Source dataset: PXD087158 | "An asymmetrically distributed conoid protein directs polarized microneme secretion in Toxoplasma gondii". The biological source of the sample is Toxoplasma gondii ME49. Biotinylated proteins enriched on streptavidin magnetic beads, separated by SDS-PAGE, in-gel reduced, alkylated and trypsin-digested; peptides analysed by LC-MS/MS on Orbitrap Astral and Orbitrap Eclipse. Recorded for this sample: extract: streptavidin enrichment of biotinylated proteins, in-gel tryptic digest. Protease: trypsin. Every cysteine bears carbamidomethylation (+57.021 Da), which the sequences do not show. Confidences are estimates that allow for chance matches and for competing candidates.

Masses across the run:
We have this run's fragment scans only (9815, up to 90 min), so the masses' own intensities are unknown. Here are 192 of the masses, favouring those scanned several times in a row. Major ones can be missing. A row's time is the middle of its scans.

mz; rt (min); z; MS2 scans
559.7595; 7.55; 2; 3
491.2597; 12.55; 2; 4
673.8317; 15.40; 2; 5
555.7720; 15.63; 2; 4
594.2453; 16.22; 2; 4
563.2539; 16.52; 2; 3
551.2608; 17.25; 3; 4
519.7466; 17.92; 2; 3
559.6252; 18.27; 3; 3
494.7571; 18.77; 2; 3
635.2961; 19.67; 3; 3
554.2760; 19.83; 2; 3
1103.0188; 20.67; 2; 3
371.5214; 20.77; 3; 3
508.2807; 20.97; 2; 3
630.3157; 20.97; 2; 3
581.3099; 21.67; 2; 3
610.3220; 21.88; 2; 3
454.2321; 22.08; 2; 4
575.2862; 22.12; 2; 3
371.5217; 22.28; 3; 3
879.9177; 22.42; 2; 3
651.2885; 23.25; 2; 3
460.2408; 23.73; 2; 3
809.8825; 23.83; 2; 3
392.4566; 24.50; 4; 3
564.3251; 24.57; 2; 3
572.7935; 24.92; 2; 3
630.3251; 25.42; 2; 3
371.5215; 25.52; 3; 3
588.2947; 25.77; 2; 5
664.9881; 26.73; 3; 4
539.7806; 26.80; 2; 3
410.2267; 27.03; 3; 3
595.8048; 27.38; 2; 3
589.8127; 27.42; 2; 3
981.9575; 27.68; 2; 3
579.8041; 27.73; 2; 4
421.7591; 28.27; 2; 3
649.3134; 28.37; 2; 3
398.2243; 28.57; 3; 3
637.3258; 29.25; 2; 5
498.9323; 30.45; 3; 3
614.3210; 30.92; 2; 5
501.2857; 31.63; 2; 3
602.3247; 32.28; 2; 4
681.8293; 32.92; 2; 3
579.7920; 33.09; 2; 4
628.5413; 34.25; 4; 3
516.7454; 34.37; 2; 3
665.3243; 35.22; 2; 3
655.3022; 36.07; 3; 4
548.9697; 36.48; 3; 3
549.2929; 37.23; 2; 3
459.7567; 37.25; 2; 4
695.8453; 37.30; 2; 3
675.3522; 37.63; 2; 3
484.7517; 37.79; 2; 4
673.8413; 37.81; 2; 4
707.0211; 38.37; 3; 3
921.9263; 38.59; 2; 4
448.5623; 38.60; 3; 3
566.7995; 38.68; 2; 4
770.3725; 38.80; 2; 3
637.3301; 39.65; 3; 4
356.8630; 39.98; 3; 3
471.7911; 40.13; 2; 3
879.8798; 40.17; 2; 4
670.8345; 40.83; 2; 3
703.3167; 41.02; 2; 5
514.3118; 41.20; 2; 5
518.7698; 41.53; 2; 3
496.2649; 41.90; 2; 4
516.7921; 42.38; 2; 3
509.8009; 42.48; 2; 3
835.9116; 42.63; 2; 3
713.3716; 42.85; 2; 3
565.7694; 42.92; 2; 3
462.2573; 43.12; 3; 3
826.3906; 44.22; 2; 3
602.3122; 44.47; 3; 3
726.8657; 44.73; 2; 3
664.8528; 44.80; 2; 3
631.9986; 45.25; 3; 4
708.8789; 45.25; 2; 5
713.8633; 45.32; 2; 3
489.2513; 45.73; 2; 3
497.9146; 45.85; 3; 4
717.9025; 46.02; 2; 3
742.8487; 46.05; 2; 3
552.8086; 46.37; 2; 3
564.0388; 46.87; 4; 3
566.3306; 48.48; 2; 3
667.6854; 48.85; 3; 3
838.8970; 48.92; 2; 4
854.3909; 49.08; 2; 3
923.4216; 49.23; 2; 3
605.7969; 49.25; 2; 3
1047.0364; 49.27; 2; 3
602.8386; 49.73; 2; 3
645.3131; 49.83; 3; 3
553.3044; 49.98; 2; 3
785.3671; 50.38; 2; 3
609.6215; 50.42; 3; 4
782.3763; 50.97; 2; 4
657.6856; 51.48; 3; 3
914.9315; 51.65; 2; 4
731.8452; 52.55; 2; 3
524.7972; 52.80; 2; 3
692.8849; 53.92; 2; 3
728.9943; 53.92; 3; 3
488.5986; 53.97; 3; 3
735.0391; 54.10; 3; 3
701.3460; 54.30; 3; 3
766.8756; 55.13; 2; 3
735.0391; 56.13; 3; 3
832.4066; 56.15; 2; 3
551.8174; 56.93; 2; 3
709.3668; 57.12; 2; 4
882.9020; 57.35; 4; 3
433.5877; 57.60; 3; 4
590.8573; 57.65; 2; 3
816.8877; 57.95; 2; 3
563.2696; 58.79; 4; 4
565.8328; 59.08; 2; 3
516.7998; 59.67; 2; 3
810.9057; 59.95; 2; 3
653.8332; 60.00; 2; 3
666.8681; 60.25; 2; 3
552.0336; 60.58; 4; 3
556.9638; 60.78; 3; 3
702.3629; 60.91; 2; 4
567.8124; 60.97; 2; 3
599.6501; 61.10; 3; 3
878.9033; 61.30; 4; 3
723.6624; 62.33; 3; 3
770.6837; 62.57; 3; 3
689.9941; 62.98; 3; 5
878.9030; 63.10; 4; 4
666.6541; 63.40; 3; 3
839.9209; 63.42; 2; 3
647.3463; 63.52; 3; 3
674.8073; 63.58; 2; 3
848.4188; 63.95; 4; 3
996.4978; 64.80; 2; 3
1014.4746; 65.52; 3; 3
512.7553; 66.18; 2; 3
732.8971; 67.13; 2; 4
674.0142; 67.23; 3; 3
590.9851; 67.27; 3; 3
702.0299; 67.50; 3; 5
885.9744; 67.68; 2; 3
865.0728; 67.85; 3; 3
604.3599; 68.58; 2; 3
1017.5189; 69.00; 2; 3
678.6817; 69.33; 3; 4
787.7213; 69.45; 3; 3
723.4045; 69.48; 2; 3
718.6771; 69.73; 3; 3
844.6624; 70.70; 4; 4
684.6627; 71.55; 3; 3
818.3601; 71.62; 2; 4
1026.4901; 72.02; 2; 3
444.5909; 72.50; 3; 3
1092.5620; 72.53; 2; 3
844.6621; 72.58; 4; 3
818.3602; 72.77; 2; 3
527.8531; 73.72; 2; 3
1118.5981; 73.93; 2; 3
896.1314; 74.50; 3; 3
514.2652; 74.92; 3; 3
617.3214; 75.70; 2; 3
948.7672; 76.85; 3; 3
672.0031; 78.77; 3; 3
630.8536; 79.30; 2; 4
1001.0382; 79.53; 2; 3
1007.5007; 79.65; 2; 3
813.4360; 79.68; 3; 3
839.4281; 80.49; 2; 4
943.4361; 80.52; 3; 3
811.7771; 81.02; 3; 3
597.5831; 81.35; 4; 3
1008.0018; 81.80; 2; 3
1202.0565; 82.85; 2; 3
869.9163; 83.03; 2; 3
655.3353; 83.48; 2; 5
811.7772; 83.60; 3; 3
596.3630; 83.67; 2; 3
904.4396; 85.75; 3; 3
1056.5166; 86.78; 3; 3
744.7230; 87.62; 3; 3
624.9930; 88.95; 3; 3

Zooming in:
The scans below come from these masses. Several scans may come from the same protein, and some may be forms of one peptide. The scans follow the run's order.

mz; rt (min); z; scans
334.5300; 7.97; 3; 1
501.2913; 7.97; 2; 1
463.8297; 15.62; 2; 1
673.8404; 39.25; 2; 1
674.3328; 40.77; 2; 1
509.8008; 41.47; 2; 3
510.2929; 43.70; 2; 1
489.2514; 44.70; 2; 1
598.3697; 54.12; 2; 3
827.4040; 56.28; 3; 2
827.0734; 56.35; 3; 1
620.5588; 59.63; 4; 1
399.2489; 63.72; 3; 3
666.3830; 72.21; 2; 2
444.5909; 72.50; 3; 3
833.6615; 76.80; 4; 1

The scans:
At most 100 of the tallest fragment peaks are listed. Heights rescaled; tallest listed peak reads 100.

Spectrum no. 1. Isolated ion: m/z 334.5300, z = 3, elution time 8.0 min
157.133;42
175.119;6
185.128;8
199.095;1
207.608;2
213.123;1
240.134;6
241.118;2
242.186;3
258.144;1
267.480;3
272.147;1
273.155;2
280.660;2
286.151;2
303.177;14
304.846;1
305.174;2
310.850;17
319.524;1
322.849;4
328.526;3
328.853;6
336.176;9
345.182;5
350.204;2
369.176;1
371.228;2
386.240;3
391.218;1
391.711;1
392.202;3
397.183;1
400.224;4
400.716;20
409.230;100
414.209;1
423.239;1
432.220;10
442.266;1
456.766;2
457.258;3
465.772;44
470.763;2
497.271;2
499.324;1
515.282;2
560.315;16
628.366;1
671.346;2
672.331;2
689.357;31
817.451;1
Fragment ions:
175.119,y1 +R
303.177,y2 +Q
432.220,y3 +E
560.315,y4 +K
280.660,y4^2
689.357,y5 +E
345.182,y5^2
817.451,y6 +K
409.230,y6^2
273.155,y6^3
465.772,y7^2 +L
310.850,y7^3
185.128,b2 +AL
442.266,b4 +KE
350.204,b6^2 +KE
286.151,y2-NH3
414.209,y3-H2O
207.608,y3-H2O^2
272.147,y4-NH3^2
671.346,y5-H2O
672.331,y5-NH3
336.176,y5-H2O^2
400.224,y6-H2O^2
400.716,y6-NH3^2
456.766,y7-H2O^2
457.258,y7-NH3^2
213.123,b4-NH3^2
157.133,a2
328.526,precursor-H2O^3
328.853,precursor-NH3^3
240.134,internal KE-H2O
242.186,internal LK
258.144,internal KE
371.228,internal LKE
386.240,internal KEK
499.324,internal LKEK
515.282,internal KEKE
Plausible peptides: {"ALKEKEQR": "secure"}
Source protein: Acetyl-CoA carboxylase ACC1 (TGRH88_000360, A0A7J6KFZ0)

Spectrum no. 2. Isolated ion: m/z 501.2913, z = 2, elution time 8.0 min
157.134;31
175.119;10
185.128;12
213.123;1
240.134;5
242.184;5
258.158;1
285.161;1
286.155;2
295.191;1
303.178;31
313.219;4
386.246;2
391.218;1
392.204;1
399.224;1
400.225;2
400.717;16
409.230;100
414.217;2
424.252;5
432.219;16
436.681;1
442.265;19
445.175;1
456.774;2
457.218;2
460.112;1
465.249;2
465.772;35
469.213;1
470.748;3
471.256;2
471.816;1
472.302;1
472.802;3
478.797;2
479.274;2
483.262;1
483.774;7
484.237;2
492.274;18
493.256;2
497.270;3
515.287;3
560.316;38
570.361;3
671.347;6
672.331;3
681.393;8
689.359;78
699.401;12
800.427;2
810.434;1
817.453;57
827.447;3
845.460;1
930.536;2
The same neutral mass as scan 1, at another charge and at about the same time. The peaks in common include that scan's y1, y2, y3, y4, y5, y6, y6^2 and y7^2.
Fragment ions:
175.119,y1 +R
303.178,y2 +Q
432.219,y3 +E
560.316,y4 +K
689.359,y5 +E
817.453,y6 +K
409.230,y6^2
930.536,y7 +L
465.772,y7^2
185.128,b2 +AL
313.219,b3 +K
442.265,b4 +E
570.361,b5 +K
699.401,b6 +E
286.155,y2-NH3
671.347,y5-H2O
672.331,y5-NH3
800.427,y6-NH3
400.225,y6-H2O^2
400.717,y6-NH3^2
424.252,b4-H2O
213.123,b4-NH3^2
681.393,b6-H2O
810.434,b7-NH3
157.134,a2
242.184,internal LK
Plausible peptides: {"ALKEKEQR": "secure"}
Source protein: Acetyl-CoA carboxylase ACC1 (TGRH88_000360, A0A7J6KFZ0)

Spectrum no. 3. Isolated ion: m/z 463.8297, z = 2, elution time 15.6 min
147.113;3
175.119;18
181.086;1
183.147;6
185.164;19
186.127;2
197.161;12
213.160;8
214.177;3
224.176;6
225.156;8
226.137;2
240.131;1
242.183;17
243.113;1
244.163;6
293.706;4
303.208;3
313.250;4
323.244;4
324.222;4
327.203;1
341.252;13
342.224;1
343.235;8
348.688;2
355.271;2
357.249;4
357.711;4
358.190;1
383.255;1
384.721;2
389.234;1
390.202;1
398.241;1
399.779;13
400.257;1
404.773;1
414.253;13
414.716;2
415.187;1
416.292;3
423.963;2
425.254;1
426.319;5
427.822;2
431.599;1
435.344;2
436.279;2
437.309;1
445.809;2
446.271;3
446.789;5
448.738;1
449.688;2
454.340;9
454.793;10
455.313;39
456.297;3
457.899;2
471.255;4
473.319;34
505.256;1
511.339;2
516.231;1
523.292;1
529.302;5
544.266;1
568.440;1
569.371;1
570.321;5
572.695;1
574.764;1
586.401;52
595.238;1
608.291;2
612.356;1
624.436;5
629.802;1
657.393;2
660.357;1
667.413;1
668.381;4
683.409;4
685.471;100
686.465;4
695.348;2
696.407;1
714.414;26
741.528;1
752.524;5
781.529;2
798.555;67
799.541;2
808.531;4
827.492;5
Fragment ions:
175.119,y1 +R
303.208,y2 +K
416.292,y3 +L
473.319,y4 +G
586.401,y5 +L
293.706,y5^2
685.471,y6 +V
343.235,y6^2
798.555,y7 +L
399.779,y7^2
242.183,b2 +KL
341.252,b3 +V
454.340,b4 +L
624.436,b6 +GL
752.524,b7 +K
456.297,y4-NH3
569.371,y5-NH3
781.529,y7-NH3
224.176,b2-H2O
225.156,b2-NH3
323.244,b3-H2O
324.222,b3-NH3
437.309,b4-NH3
455.313,precursor-NH3^2
185.164,internal LV-CO
213.160,internal LV
Plausible peptides: {"KLVLGLKR": "secure"}
Source protein: Acetyl-CoA carboxylase ACC1 (TGRH88_000360, A0A7J6KFZ0)

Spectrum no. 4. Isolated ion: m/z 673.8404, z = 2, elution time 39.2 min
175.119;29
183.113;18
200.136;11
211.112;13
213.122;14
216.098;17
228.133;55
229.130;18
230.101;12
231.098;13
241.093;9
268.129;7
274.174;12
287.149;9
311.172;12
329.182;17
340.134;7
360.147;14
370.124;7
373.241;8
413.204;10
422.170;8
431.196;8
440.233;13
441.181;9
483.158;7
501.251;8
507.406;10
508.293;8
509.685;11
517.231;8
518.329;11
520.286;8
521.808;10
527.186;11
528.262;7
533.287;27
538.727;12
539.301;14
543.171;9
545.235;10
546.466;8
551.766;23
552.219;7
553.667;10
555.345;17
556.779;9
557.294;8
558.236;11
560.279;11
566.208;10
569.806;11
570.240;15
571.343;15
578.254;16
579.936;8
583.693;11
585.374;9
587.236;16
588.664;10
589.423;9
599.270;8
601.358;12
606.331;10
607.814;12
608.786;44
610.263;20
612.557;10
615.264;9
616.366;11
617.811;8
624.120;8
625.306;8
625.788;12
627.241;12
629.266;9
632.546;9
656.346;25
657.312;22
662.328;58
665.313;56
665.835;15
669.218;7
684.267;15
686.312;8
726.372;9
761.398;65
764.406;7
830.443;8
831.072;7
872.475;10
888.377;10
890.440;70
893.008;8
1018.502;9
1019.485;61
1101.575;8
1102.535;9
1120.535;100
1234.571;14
Fragment ions:
175.119,y1 +R
533.287,y4 +CVV
662.328,y5 +E
761.398,y6 +V
890.440,y7 +E
1018.502,y8 +Q
560.279,y9^2 +T
228.133,b2 +LN
329.182,b3 +T
551.766,y9-NH3^2
608.786,y10-NH3^2
311.172,b3-H2O
Plausible peptides: {"LNTQEVECVVR": "secure"}
Source protein: Acetyl-CoA carboxylase ACC1 (TGRH88_000360, A0A7J6KFZ0)

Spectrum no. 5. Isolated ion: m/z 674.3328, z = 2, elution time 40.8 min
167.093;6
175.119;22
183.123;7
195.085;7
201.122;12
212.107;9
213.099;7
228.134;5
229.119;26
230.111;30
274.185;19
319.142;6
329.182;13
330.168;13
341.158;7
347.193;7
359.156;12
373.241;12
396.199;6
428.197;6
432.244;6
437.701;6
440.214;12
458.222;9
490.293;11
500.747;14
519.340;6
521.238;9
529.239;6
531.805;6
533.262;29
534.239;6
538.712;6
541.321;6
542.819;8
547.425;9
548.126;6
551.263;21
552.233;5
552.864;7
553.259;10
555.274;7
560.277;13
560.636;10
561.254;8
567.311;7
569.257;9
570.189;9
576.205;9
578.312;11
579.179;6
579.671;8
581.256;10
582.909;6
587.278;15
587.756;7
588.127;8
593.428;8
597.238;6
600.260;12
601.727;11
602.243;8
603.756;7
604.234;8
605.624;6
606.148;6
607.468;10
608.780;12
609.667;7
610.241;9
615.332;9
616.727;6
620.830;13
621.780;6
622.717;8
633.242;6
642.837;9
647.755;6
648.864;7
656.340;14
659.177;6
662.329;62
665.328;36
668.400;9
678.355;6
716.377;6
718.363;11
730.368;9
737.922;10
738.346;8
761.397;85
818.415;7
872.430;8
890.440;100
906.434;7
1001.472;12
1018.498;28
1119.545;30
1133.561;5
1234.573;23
Compared with scan 4, this peptide measures about 0.98 Da heavier. Recurring here: that scan's y1, y5, y6, y7, y8 and y9^2. Moved by the same mass: scan 4's b2 to 229.119, b3 to 330.168.
Fragment ions:
175.119,y1 +R
274.185,y2 +V
662.329,y5 +ECV
761.397,y6 +V
890.440,y7 +E
1018.498,y8 +Q
1119.545,y9 +T
560.277,y9^2
1234.573,y10 +N[Deamidated]
229.119,b2 +LN[Deamidated]
330.168,b3 +T
458.222,b4 +Q
872.430,y7-H2O
1001.472,y8-NH3
500.747,y8-H2O^2
608.780,y10-H2O^2
440.214,b4-H2O
569.257,b5-H2O
201.122,a2
665.328,precursor-H2O^2
359.156,internal TQE
Plausible peptides: {"LN[Deamidated]TQEVECVVR": "secure"}
Source protein: Acetyl-CoA carboxylase ACC1 (TGRH88_000360, A0A7J6KFZ0)

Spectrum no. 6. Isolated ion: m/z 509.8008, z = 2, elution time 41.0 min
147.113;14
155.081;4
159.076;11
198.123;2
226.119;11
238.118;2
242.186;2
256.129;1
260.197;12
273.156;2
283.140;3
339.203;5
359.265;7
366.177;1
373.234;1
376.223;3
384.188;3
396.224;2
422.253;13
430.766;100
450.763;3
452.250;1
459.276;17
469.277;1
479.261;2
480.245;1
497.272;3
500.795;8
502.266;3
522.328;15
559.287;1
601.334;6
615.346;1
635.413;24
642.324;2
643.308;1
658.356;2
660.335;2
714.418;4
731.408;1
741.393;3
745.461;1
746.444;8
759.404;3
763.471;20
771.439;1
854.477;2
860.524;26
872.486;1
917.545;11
Fragment ions:
147.113,y1 +K
260.197,y2 +L
359.265,y3 +V
522.328,y4 +Y
635.413,y5 +L
763.471,y6 +Q
860.524,y7 +P
430.766,y7^2
917.545,y8 +G
459.276,y8^2
159.076,b2 +TG
256.129,b3 +P
384.188,b4 +Q
497.272,b5 +L
660.335,b6 +Y
759.404,b7 +V
872.486,b8 +L
242.186,y2-H2O
746.444,y6-NH3
422.253,y7-NH3^2
450.763,y8-NH3^2
238.118,b3-H2O
366.177,b4-H2O
479.261,b5-H2O
480.245,b5-NH3
642.324,b6-H2O
643.308,b6-NH3
741.393,b7-H2O
854.477,b8-H2O
469.277,a5
731.408,a7
500.795,precursor-H2O^2
155.081,internal GP
198.123,internal PQ-CO
226.119,internal PQ
283.140,internal GPQ
339.203,internal PQL
376.223,internal LYV
396.224,internal GPQL
502.266,internal PQLY
601.334,internal PQLYV
714.418,internal PQLYVL
Plausible peptides: {"TGPQLYVLK": "secure"}
Source protein: Acetyl-CoA carboxylase ACC1 (TGRH88_000360, A0A7J6KFZ0)

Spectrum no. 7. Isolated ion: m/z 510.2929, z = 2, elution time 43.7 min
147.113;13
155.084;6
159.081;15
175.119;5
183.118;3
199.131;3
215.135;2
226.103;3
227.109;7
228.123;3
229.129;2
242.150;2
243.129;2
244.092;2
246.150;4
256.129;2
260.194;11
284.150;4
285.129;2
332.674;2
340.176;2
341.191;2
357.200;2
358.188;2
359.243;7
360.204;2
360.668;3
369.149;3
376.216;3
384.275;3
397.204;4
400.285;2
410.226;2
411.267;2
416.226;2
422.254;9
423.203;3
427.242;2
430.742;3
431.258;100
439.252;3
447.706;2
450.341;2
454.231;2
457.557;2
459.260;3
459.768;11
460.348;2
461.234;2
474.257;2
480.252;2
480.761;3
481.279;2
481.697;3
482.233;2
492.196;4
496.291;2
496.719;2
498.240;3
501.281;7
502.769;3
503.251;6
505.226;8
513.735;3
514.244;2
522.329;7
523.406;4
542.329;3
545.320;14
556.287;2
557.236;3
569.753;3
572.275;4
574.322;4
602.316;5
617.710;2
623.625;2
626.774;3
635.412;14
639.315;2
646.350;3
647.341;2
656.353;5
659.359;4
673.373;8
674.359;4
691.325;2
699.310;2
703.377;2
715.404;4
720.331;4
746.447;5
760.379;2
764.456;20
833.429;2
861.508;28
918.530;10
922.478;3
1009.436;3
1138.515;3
Compared with scan 6, the neutral mass is about 0.98 Da heavier. The peaks in common include scan 6's b3, y1, y2, y4 and y5. Moved by the same mass, divided by the ion's charge: scan 6's y6 to 764.456, y7 to 861.508, y7^2 to 431.258, y8 to 918.530, y8^2 to 459.768.
Fragment ions:
147.113,y1 +K
260.194,y2 +L
522.329,y4 +YV
635.412,y5 +L
764.456,y6 +Q[Deamidated]
861.508,y7 +P
431.258,y7^2
918.530,y8 +G
459.768,y8^2
256.129,b3 +TGP
503.251,internal PQ[Deamidated]LY
602.316,internal PQ[Deamidated]LYV
715.404,internal PQ[Deamidated]LYVL
Plausible peptides: {"TGPQ[Deamidated]LYVLK": "secure"}
Source protein: Acetyl-CoA carboxylase ACC1 (TGRH88_000360, A0A7J6KFZ0)

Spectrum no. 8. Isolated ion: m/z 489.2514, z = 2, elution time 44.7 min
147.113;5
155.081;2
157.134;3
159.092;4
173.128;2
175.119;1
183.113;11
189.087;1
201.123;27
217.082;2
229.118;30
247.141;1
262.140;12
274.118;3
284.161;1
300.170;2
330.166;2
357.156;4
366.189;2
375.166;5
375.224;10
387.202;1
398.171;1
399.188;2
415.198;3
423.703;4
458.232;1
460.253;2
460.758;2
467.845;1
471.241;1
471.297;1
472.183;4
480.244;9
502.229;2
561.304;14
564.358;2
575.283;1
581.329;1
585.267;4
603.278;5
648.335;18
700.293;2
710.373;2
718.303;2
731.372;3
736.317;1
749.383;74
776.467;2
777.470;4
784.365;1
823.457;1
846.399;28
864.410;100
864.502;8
Fragment ions:
147.113,y1 +K
262.140,y2 +D
375.224,y3 +L
561.304,y4 +W
648.335,y5 +S
749.383,y6 +T
864.410,y7 +D
229.118,b2 +ID
330.166,b3 +T
603.278,b5 +SW
731.372,y6-H2O
366.189,y6-H2O^2
846.399,y7-H2O
423.703,y7-H2O^2
399.188,b4-H2O
585.267,b5-H2O
201.123,a2
575.283,a5
480.244,precursor-H2O^2
189.087,internal TS
217.082,internal DT
274.118,internal SW
300.170,internal WL
357.156,internal TSW-H2O
375.166,internal TSW
387.202,internal SWL
415.198,internal WLD
502.229,internal SWLD
159.092,imm. W
Plausible peptides: {"IDTSWLDK": "secure"}
Source protein: Acetyl-CoA carboxylase ACC1 (TGRH88_000360, A0A7J6KFZ0)

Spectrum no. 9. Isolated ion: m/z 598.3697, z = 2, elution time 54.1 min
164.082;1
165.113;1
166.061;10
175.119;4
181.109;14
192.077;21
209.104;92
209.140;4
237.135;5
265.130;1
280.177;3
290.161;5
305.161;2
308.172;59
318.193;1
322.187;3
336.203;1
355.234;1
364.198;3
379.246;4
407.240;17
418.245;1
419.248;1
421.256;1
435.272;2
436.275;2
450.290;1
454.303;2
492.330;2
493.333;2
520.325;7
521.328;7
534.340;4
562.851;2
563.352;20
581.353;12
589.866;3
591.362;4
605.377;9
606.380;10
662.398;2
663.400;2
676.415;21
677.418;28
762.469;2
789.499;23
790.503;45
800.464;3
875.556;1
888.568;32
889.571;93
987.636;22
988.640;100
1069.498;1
Fragment ions:
175.119,y1 +R
322.187,y2 +F
435.272,y3 +L
534.340,y4 +V
605.377,y5 +A
676.415,y6 +A
789.499,y7 +L
888.568,y8 +V
987.636,y9 +V
562.851,y10^2 +H
209.104,b2 +AH
308.172,b3 +V
407.240,b4 +V
520.325,b5 +L
591.362,b6 +A
662.398,b7 +A
305.161,y2-NH3
418.245,y3-NH3
436.275,y8-NH3^2
290.161,b3-H2O
181.109,a2
280.177,a3
379.246,a4
492.330,a5
209.140,internal HV-CO
237.135,internal HV
336.203,internal HVV
355.234,internal VLAA
Plausible peptides: {"AHVVLAAVLFR": "secure"}
Source protein: Acetyl-CoA carboxylase ACC1 (TGRH88_000360, A0A7J6KFZ0)

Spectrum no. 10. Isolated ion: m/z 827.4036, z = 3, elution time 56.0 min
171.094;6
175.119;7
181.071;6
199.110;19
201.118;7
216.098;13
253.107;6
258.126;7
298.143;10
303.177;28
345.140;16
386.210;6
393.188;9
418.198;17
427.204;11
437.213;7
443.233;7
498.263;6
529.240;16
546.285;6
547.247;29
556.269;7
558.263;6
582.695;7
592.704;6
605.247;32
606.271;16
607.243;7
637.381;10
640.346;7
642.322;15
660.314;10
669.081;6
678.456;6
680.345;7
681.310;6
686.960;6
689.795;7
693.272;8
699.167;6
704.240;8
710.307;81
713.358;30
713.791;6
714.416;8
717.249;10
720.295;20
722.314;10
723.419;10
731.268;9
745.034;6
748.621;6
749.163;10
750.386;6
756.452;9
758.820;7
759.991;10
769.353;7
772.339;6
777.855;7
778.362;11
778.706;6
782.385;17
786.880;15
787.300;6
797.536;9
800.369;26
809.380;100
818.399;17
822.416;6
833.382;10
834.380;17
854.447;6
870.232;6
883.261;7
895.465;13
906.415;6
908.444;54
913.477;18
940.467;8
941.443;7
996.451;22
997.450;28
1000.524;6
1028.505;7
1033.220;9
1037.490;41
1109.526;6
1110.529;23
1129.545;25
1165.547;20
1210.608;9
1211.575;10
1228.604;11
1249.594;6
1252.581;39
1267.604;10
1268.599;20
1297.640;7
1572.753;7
Fragment ions:
175.119,y1 +R
303.177,y2 +Q
547.247,y4 +ED
710.307,y5 +Y
809.380,y6 +V
908.444,y7 +V
1037.490,y8 +E
1165.547,y9 +Q
1252.581,y10 +S
529.240,b4
642.322,b5 +L
713.358,b6 +A
913.477,b8 +SL
1028.505,b9 +N[Deamidated]
1129.545,b10 +T
1572.753,b14
786.880,b14^2
782.385,b7-H2O
895.465,b8-H2O
556.269,b10-H2O^2
1210.608,b11-H2O
1297.640,b12-H2O
778.362,b14-NH3^2
216.098,internal SQ
345.140,internal SQE
437.213,internal HDLA
Plausible peptides: {"YIHDLASLN[Deamidated]TVSQEVVYEDQR": "secure"}
Source protein: Acetyl-CoA carboxylase ACC1 (TGRH88_000360, A0A7J6KFZ0)

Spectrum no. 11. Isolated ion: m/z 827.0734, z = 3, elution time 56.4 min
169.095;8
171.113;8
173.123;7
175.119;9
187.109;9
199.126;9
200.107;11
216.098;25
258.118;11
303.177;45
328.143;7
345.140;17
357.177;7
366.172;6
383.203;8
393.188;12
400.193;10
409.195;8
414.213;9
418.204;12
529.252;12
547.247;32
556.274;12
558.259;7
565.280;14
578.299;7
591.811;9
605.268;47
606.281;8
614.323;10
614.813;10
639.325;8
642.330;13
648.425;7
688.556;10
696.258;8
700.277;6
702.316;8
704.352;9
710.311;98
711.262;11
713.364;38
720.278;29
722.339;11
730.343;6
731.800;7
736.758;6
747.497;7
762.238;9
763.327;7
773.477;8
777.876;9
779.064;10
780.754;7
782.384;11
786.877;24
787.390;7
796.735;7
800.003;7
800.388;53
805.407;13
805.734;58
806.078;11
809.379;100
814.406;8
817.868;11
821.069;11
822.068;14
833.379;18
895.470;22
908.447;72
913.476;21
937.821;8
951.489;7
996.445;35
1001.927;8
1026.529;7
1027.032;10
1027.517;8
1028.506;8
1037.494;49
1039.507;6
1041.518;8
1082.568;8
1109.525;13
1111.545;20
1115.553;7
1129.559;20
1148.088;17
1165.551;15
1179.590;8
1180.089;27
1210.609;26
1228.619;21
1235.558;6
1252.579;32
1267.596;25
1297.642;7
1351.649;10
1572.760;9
Against scan 10, the neutral mass is about 0.99 Da lighter. Shared peaks include scan 10's y2, y4, y5, y6, y7, y8, y9 and y10. Moved by the same mass: that scan's b9 to 1027.517.
Fragment ions:
175.119,y1 +R
303.177,y2 +Q
418.204,y3 +D
547.247,y4 +E
710.311,y5 +Y
809.379,y6 +V
908.447,y7 +V
1037.494,y8 +E
1165.551,y9 +Q
1252.579,y10 +S
1351.649,y11 +V
414.213,b3 +YIH
642.330,b5 +DL
713.364,b6 +A
800.388,b7 +S
913.476,b8 +L
1027.517,b9 +N
614.323,b11^2 +TV
400.193,y3-H2O
1235.558,y10-NH3
782.384,b7-H2O
895.470,b8-H2O
1111.545,b10-NH3
556.274,b10-NH3^2
1210.609,b11-NH3
1297.642,b12-NH3
777.876,b14-NH3^2
821.069,precursor-H2O^3
187.109,internal VS
216.098,internal NT
345.140,internal SQE
357.177,internal QEV
Plausible peptides: {"YIHDLASLNTVSQEVVYEDQR": "secure"}
Source protein: Acetyl-CoA carboxylase ACC1 (TGRH88_000360, A0A7J6KFZ0)

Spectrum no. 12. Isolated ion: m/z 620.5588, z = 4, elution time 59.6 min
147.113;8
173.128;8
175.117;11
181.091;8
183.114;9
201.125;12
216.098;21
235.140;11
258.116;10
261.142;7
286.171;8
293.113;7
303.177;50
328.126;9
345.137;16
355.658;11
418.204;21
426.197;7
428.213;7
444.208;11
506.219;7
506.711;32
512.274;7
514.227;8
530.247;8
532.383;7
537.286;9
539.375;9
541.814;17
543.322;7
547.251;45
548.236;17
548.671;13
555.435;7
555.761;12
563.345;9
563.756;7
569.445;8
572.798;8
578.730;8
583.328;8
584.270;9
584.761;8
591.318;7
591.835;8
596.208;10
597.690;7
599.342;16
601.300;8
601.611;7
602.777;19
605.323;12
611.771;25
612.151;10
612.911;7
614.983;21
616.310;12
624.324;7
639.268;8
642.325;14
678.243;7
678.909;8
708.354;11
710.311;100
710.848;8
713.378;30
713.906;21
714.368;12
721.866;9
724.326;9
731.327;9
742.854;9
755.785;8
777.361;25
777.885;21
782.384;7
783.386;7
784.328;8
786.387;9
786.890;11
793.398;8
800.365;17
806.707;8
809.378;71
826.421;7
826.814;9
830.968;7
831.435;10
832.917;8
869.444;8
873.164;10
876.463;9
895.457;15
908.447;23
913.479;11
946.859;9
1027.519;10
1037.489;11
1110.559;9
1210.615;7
The same neutral mass as scan 11, in a different charge state, but 3 min later. The peaks in common include that scan's y1, y2, y3, y4, y5, y6, y7 and y8.
Fragment ions:
175.117,y1 +R
303.177,y2 +Q
418.204,y3 +D
547.251,y4 +E
710.311,y5 +Y
355.658,y5^2
809.378,y6 +V
908.447,y7 +V
1037.489,y8 +E
642.325,b5
913.479,b8 +ASL
1027.519,b9 +N
721.866,b13^2
786.387,b14^2 +E
782.384,b7-H2O
1110.559,b10-H2O
1210.615,b11-NH3
345.137,internal SQE
444.208,internal VSQE
786.890,b14^2 13C
Plausible peptides: {"YIHDLASLNTVSQEVVYEDQR": "secure"}
Source protein: Acetyl-CoA carboxylase ACC1 (TGRH88_000360, A0A7J6KFZ0)

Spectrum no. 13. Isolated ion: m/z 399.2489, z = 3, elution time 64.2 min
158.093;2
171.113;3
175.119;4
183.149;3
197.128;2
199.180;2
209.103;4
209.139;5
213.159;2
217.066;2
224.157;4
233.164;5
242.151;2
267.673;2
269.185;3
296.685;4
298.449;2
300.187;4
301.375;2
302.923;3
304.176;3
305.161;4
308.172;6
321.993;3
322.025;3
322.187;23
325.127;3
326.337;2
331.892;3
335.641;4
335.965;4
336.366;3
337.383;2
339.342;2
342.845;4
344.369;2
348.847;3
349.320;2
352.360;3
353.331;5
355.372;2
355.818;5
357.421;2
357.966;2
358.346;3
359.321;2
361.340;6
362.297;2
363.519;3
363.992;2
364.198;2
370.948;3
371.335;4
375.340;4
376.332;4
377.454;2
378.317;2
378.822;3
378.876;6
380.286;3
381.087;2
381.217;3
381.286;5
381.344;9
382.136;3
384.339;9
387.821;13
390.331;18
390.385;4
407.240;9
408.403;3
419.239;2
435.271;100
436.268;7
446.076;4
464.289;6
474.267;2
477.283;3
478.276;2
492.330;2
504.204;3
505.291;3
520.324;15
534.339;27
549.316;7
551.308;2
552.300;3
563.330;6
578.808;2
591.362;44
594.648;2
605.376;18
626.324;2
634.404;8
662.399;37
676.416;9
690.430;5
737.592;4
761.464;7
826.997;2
Same neutral mass as scan 9, at another charge, but 10 min later. Shared peaks include that scan's b6, b7, y1, y2, y3, y4, y5 and y6.
Fragment ions:
175.119,y1 +R
322.187,y2 +F
435.271,y3 +L
534.339,y4 +V
267.673,y4^2
605.376,y5 +A
676.416,y6 +A
209.103,b2 +AH
308.172,b3 +V
407.240,b4 +V
520.324,b5 +L
591.362,b6 +A
662.399,b7 +A
761.464,b8 +V
158.093,y1-NH3
304.176,y2-H2O
305.161,y2-NH3
492.330,a5
634.404,a7
171.113,internal AV
213.159,internal VL
242.151,internal AAV
Plausible peptides: {"AHVVLAAVLFR": "secure"}
Source protein: Acetyl-CoA carboxylase ACC1 (TGRH88_000360, A0A7J6KFZ0)

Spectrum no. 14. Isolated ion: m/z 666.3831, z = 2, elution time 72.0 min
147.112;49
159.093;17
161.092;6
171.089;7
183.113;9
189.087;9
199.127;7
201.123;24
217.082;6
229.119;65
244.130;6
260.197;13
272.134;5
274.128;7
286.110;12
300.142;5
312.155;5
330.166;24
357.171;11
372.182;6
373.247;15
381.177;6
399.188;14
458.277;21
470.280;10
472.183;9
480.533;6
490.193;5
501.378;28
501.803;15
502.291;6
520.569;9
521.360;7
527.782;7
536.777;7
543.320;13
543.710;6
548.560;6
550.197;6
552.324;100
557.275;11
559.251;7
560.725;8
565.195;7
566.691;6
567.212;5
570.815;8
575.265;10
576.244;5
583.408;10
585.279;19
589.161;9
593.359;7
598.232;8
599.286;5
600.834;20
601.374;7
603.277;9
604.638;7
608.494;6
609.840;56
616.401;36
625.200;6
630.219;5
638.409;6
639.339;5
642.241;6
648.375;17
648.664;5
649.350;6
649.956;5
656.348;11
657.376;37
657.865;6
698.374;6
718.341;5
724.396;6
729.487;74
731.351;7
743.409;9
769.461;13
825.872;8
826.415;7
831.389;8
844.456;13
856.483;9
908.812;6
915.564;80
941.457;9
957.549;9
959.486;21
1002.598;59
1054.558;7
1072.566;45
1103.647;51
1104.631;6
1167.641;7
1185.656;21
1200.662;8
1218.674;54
Compared with scan 8, this peptide measures about 354.26 Da heavier. The peaks in common include scan 8's b2, b3, b5 and y1. Moved by the same mass: that scan's y2 to 616.401 (y5 here), y3 to 729.487 (y6 here), y4 to 915.564 (y7 here), y5 to 1002.598 (y8 here), y6 to 1103.647 (y9 here).
Fragment ions:
147.112,y1 +K
260.197,y2 +I
501.378,y4 +KL
616.401,y5 +D
729.487,y6 +L
915.564,y7 +W
1002.598,y8 +S
501.803,y8^2
1103.647,y9 +T
552.324,y9^2
1218.674,y10 +D
609.840,y10^2
229.119,b2 +ID
330.166,b3 +T
603.277,b5 +SW
831.389,b7 +LD
959.486,b8 +K
1072.566,b9 +L
1185.656,b10 +I
543.320,y9-H2O^2
1200.662,y10-H2O
600.834,y10-H2O^2
312.155,b3-H2O
399.188,b4-H2O
1054.558,b9-H2O
527.782,b9-H2O^2
1167.641,b10-H2O
201.123,a2
657.376,precursor-H2O^2
657.865,precursor-NH3^2
161.092,internal TS-CO
189.087,internal TS
217.082,internal DT
244.130,internal DK
490.193,internal DTSW
159.093,imm. W
Plausible peptides: {"IDTSWLDKLIK": "secure"}
Source protein: Acetyl-CoA carboxylase ACC1 (TGRH88_000360, A0A7J6KFZ0)

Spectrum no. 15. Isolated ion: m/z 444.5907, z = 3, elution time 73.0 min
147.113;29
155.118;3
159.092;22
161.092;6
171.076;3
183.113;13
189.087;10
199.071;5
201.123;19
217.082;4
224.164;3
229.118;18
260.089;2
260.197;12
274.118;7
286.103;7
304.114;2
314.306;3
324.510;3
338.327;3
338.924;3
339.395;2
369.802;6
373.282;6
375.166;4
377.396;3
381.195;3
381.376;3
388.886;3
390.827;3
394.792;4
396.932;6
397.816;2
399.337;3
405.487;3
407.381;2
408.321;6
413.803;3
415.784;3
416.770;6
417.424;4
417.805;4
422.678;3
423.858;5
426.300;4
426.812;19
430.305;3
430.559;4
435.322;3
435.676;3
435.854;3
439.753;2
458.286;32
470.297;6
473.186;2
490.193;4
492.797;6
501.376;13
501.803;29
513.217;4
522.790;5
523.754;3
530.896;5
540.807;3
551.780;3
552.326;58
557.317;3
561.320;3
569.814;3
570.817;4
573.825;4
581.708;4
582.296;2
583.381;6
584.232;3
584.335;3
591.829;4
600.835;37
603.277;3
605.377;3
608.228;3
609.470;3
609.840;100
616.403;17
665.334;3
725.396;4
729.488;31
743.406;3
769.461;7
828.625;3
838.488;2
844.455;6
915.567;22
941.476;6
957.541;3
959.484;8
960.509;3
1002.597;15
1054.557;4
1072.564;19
Same neutral mass as scan 14, in a different charge state. The peaks in common include that scan's y4, y5, y6, y7, y8, y8^2, y9^2 and y10^2.
Fragment ions:
147.113,y1 +K
260.197,y2 +I
373.282,y3 +L
501.376,y4 +K
616.403,y5 +D
729.488,y6 +L
915.567,y7 +W
458.286,y7^2
1002.597,y8 +S
501.803,y8^2
552.326,y9^2 +T
609.840,y10^2 +D
229.118,b2 +ID
603.277,b5 +TSW
959.484,b8 +LDK
1072.564,b9 +L
492.797,y8-H2O^2
600.835,y10-H2O^2
941.476,b8-H2O
1054.557,b9-H2O
201.123,a2
161.092,internal TS-CO
171.076,internal TS-H2O
189.087,internal TS
199.071,internal DT-H2O
217.082,internal DT
274.118,internal SW
286.103,internal DTS-H2O
304.114,internal DTS
375.166,internal TSW
470.297,internal LDKL
490.193,internal DTSW
159.092,imm. W
Plausible peptides: {"IDTSWLDKLIK": "secure"}
Source protein: Acetyl-CoA carboxylase ACC1 (TGRH88_000360, A0A7J6KFZ0)

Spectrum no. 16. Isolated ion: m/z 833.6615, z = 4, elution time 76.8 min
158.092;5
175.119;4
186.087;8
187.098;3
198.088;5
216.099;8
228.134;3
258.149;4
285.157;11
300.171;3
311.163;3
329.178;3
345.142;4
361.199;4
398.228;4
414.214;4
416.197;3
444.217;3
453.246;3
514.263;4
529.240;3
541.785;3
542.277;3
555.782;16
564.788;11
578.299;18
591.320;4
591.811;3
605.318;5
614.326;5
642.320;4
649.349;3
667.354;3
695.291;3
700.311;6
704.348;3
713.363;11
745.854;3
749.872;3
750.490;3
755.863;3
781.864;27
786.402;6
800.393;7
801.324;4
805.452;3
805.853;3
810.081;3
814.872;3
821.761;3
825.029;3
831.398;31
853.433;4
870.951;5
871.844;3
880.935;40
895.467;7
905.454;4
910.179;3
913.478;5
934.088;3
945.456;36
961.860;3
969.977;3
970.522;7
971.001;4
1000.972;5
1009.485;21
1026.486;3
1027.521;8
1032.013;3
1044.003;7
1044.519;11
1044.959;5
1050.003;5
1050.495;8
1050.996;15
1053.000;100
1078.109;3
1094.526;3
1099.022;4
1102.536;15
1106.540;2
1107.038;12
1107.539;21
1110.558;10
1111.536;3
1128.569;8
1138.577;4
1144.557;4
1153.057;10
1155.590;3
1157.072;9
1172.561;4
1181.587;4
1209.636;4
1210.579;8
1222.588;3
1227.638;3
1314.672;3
Compared with scan 12, the neutral mass is about 852.41 Da heavier. The peaks in common include scan 12's b5, b8, b9 and y1. Shifted by that mass, divided by the ion's charge: scan 12's y2 to 1155.590 (y9 here), y5^2 to 781.864 (y12^2 here).
Fragment ions:
175.119,y1 +R
1155.590,y9
578.299,y9^2
781.864,y12^2 +YED
831.398,y13^2 +V
880.935,y14^2 +V
945.456,y15^2 +E
1009.485,y16^2 +Q
1053.000,y17^2 +S
1102.536,y18^2 +V
414.214,b3 +YIH
529.240,b4 +D
642.320,b5 +L
713.363,b6 +A
800.393,b7 +S
913.478,b8 +L
1027.521,b9 +N
514.263,b9^2
1128.569,b10 +T
564.788,b10^2
1227.638,b11 +V
614.326,b11^2
1314.672,b12 +S
1153.057,b20^2
158.092,y1-NH3
1000.972,y16-NH3^2
1044.003,y17-H2O^2
895.467,b8-H2O
1110.558,b10-H2O
1111.536,b10-NH3
555.782,b10-H2O^2
1209.636,b11-H2O
605.318,b11-H2O^2
1222.588,b21-NH3^2
198.088,internal NT-H2O
216.099,internal NT
228.134,internal LN
345.142,internal SQE
Plausible peptides: {"YIHDLASLNTVSQEVVYEDQRFSFEVSR": "secure"}
Source protein: Acetyl-CoA carboxylase ACC1 (TGRH88_000360, A0A7J6KFZ0)

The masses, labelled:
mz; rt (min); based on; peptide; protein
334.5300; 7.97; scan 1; ALKEKEQR; Acetyl-CoA carboxylase ACC1 (A0A7J6KFZ0)
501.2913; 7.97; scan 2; ALKEKEQR; Acetyl-CoA carboxylase ACC1 (A0A7J6KFZ0)
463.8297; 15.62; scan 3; KLVLGLKR; Acetyl-CoA carboxylase ACC1 (A0A7J6KFZ0)
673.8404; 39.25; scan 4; LNTQEVECVVR; Acetyl-CoA carboxylase ACC1 (A0A7J6KFZ0)
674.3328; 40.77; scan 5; LN[Deamidated]TQEVECVVR; Acetyl-CoA carboxylase ACC1 (A0A7J6KFZ0)
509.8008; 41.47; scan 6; TGPQLYVLK; Acetyl-CoA carboxylase ACC1 (A0A7J6KFZ0)
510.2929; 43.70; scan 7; TGPQ[Deamidated]LYVLK; Acetyl-CoA carboxylase ACC1 (A0A7J6KFZ0)
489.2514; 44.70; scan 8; IDTSWLDK; Acetyl-CoA carboxylase ACC1 (A0A7J6KFZ0)
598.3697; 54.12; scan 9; AHVVLAAVLFR; Acetyl-CoA carboxylase ACC1 (A0A7J6KFZ0)
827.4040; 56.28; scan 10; YIHDLASLN[Deamidated]TVSQEVVYEDQR; Acetyl-CoA carboxylase ACC1 (A0A7J6KFZ0)
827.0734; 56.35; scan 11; YIHDLASLNTVSQEVVYEDQR; Acetyl-CoA carboxylase ACC1 (A0A7J6KFZ0)
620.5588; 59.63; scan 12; YIHDLASLNTVSQEVVYEDQR; Acetyl-CoA carboxylase ACC1 (A0A7J6KFZ0)
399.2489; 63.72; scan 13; AHVVLAAVLFR; Acetyl-CoA carboxylase ACC1 (A0A7J6KFZ0)
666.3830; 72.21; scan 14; IDTSWLDKLIK; Acetyl-CoA carboxylase ACC1 (A0A7J6KFZ0)
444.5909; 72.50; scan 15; IDTSWLDKLIK; Acetyl-CoA carboxylase ACC1 (A0A7J6KFZ0)
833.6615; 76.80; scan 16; YIHDLASLNTVSQEVVYEDQRFSFEVSR; Acetyl-CoA carboxylase ACC1 (A0A7J6KFZ0)

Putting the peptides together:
- Scans 1, 2, 3, 4, 5, 6, 7, 8, 9, 10, 11, 12, 13, 14, 15 and 16: 9 peptides of Acetyl-CoA carboxylase ACC1 (TGRH88_000360, A0A7J6KFZ0). These scans cover residues 776-783, 811-821, 834-844, 848-855 and 866-913 of its 2600 residues.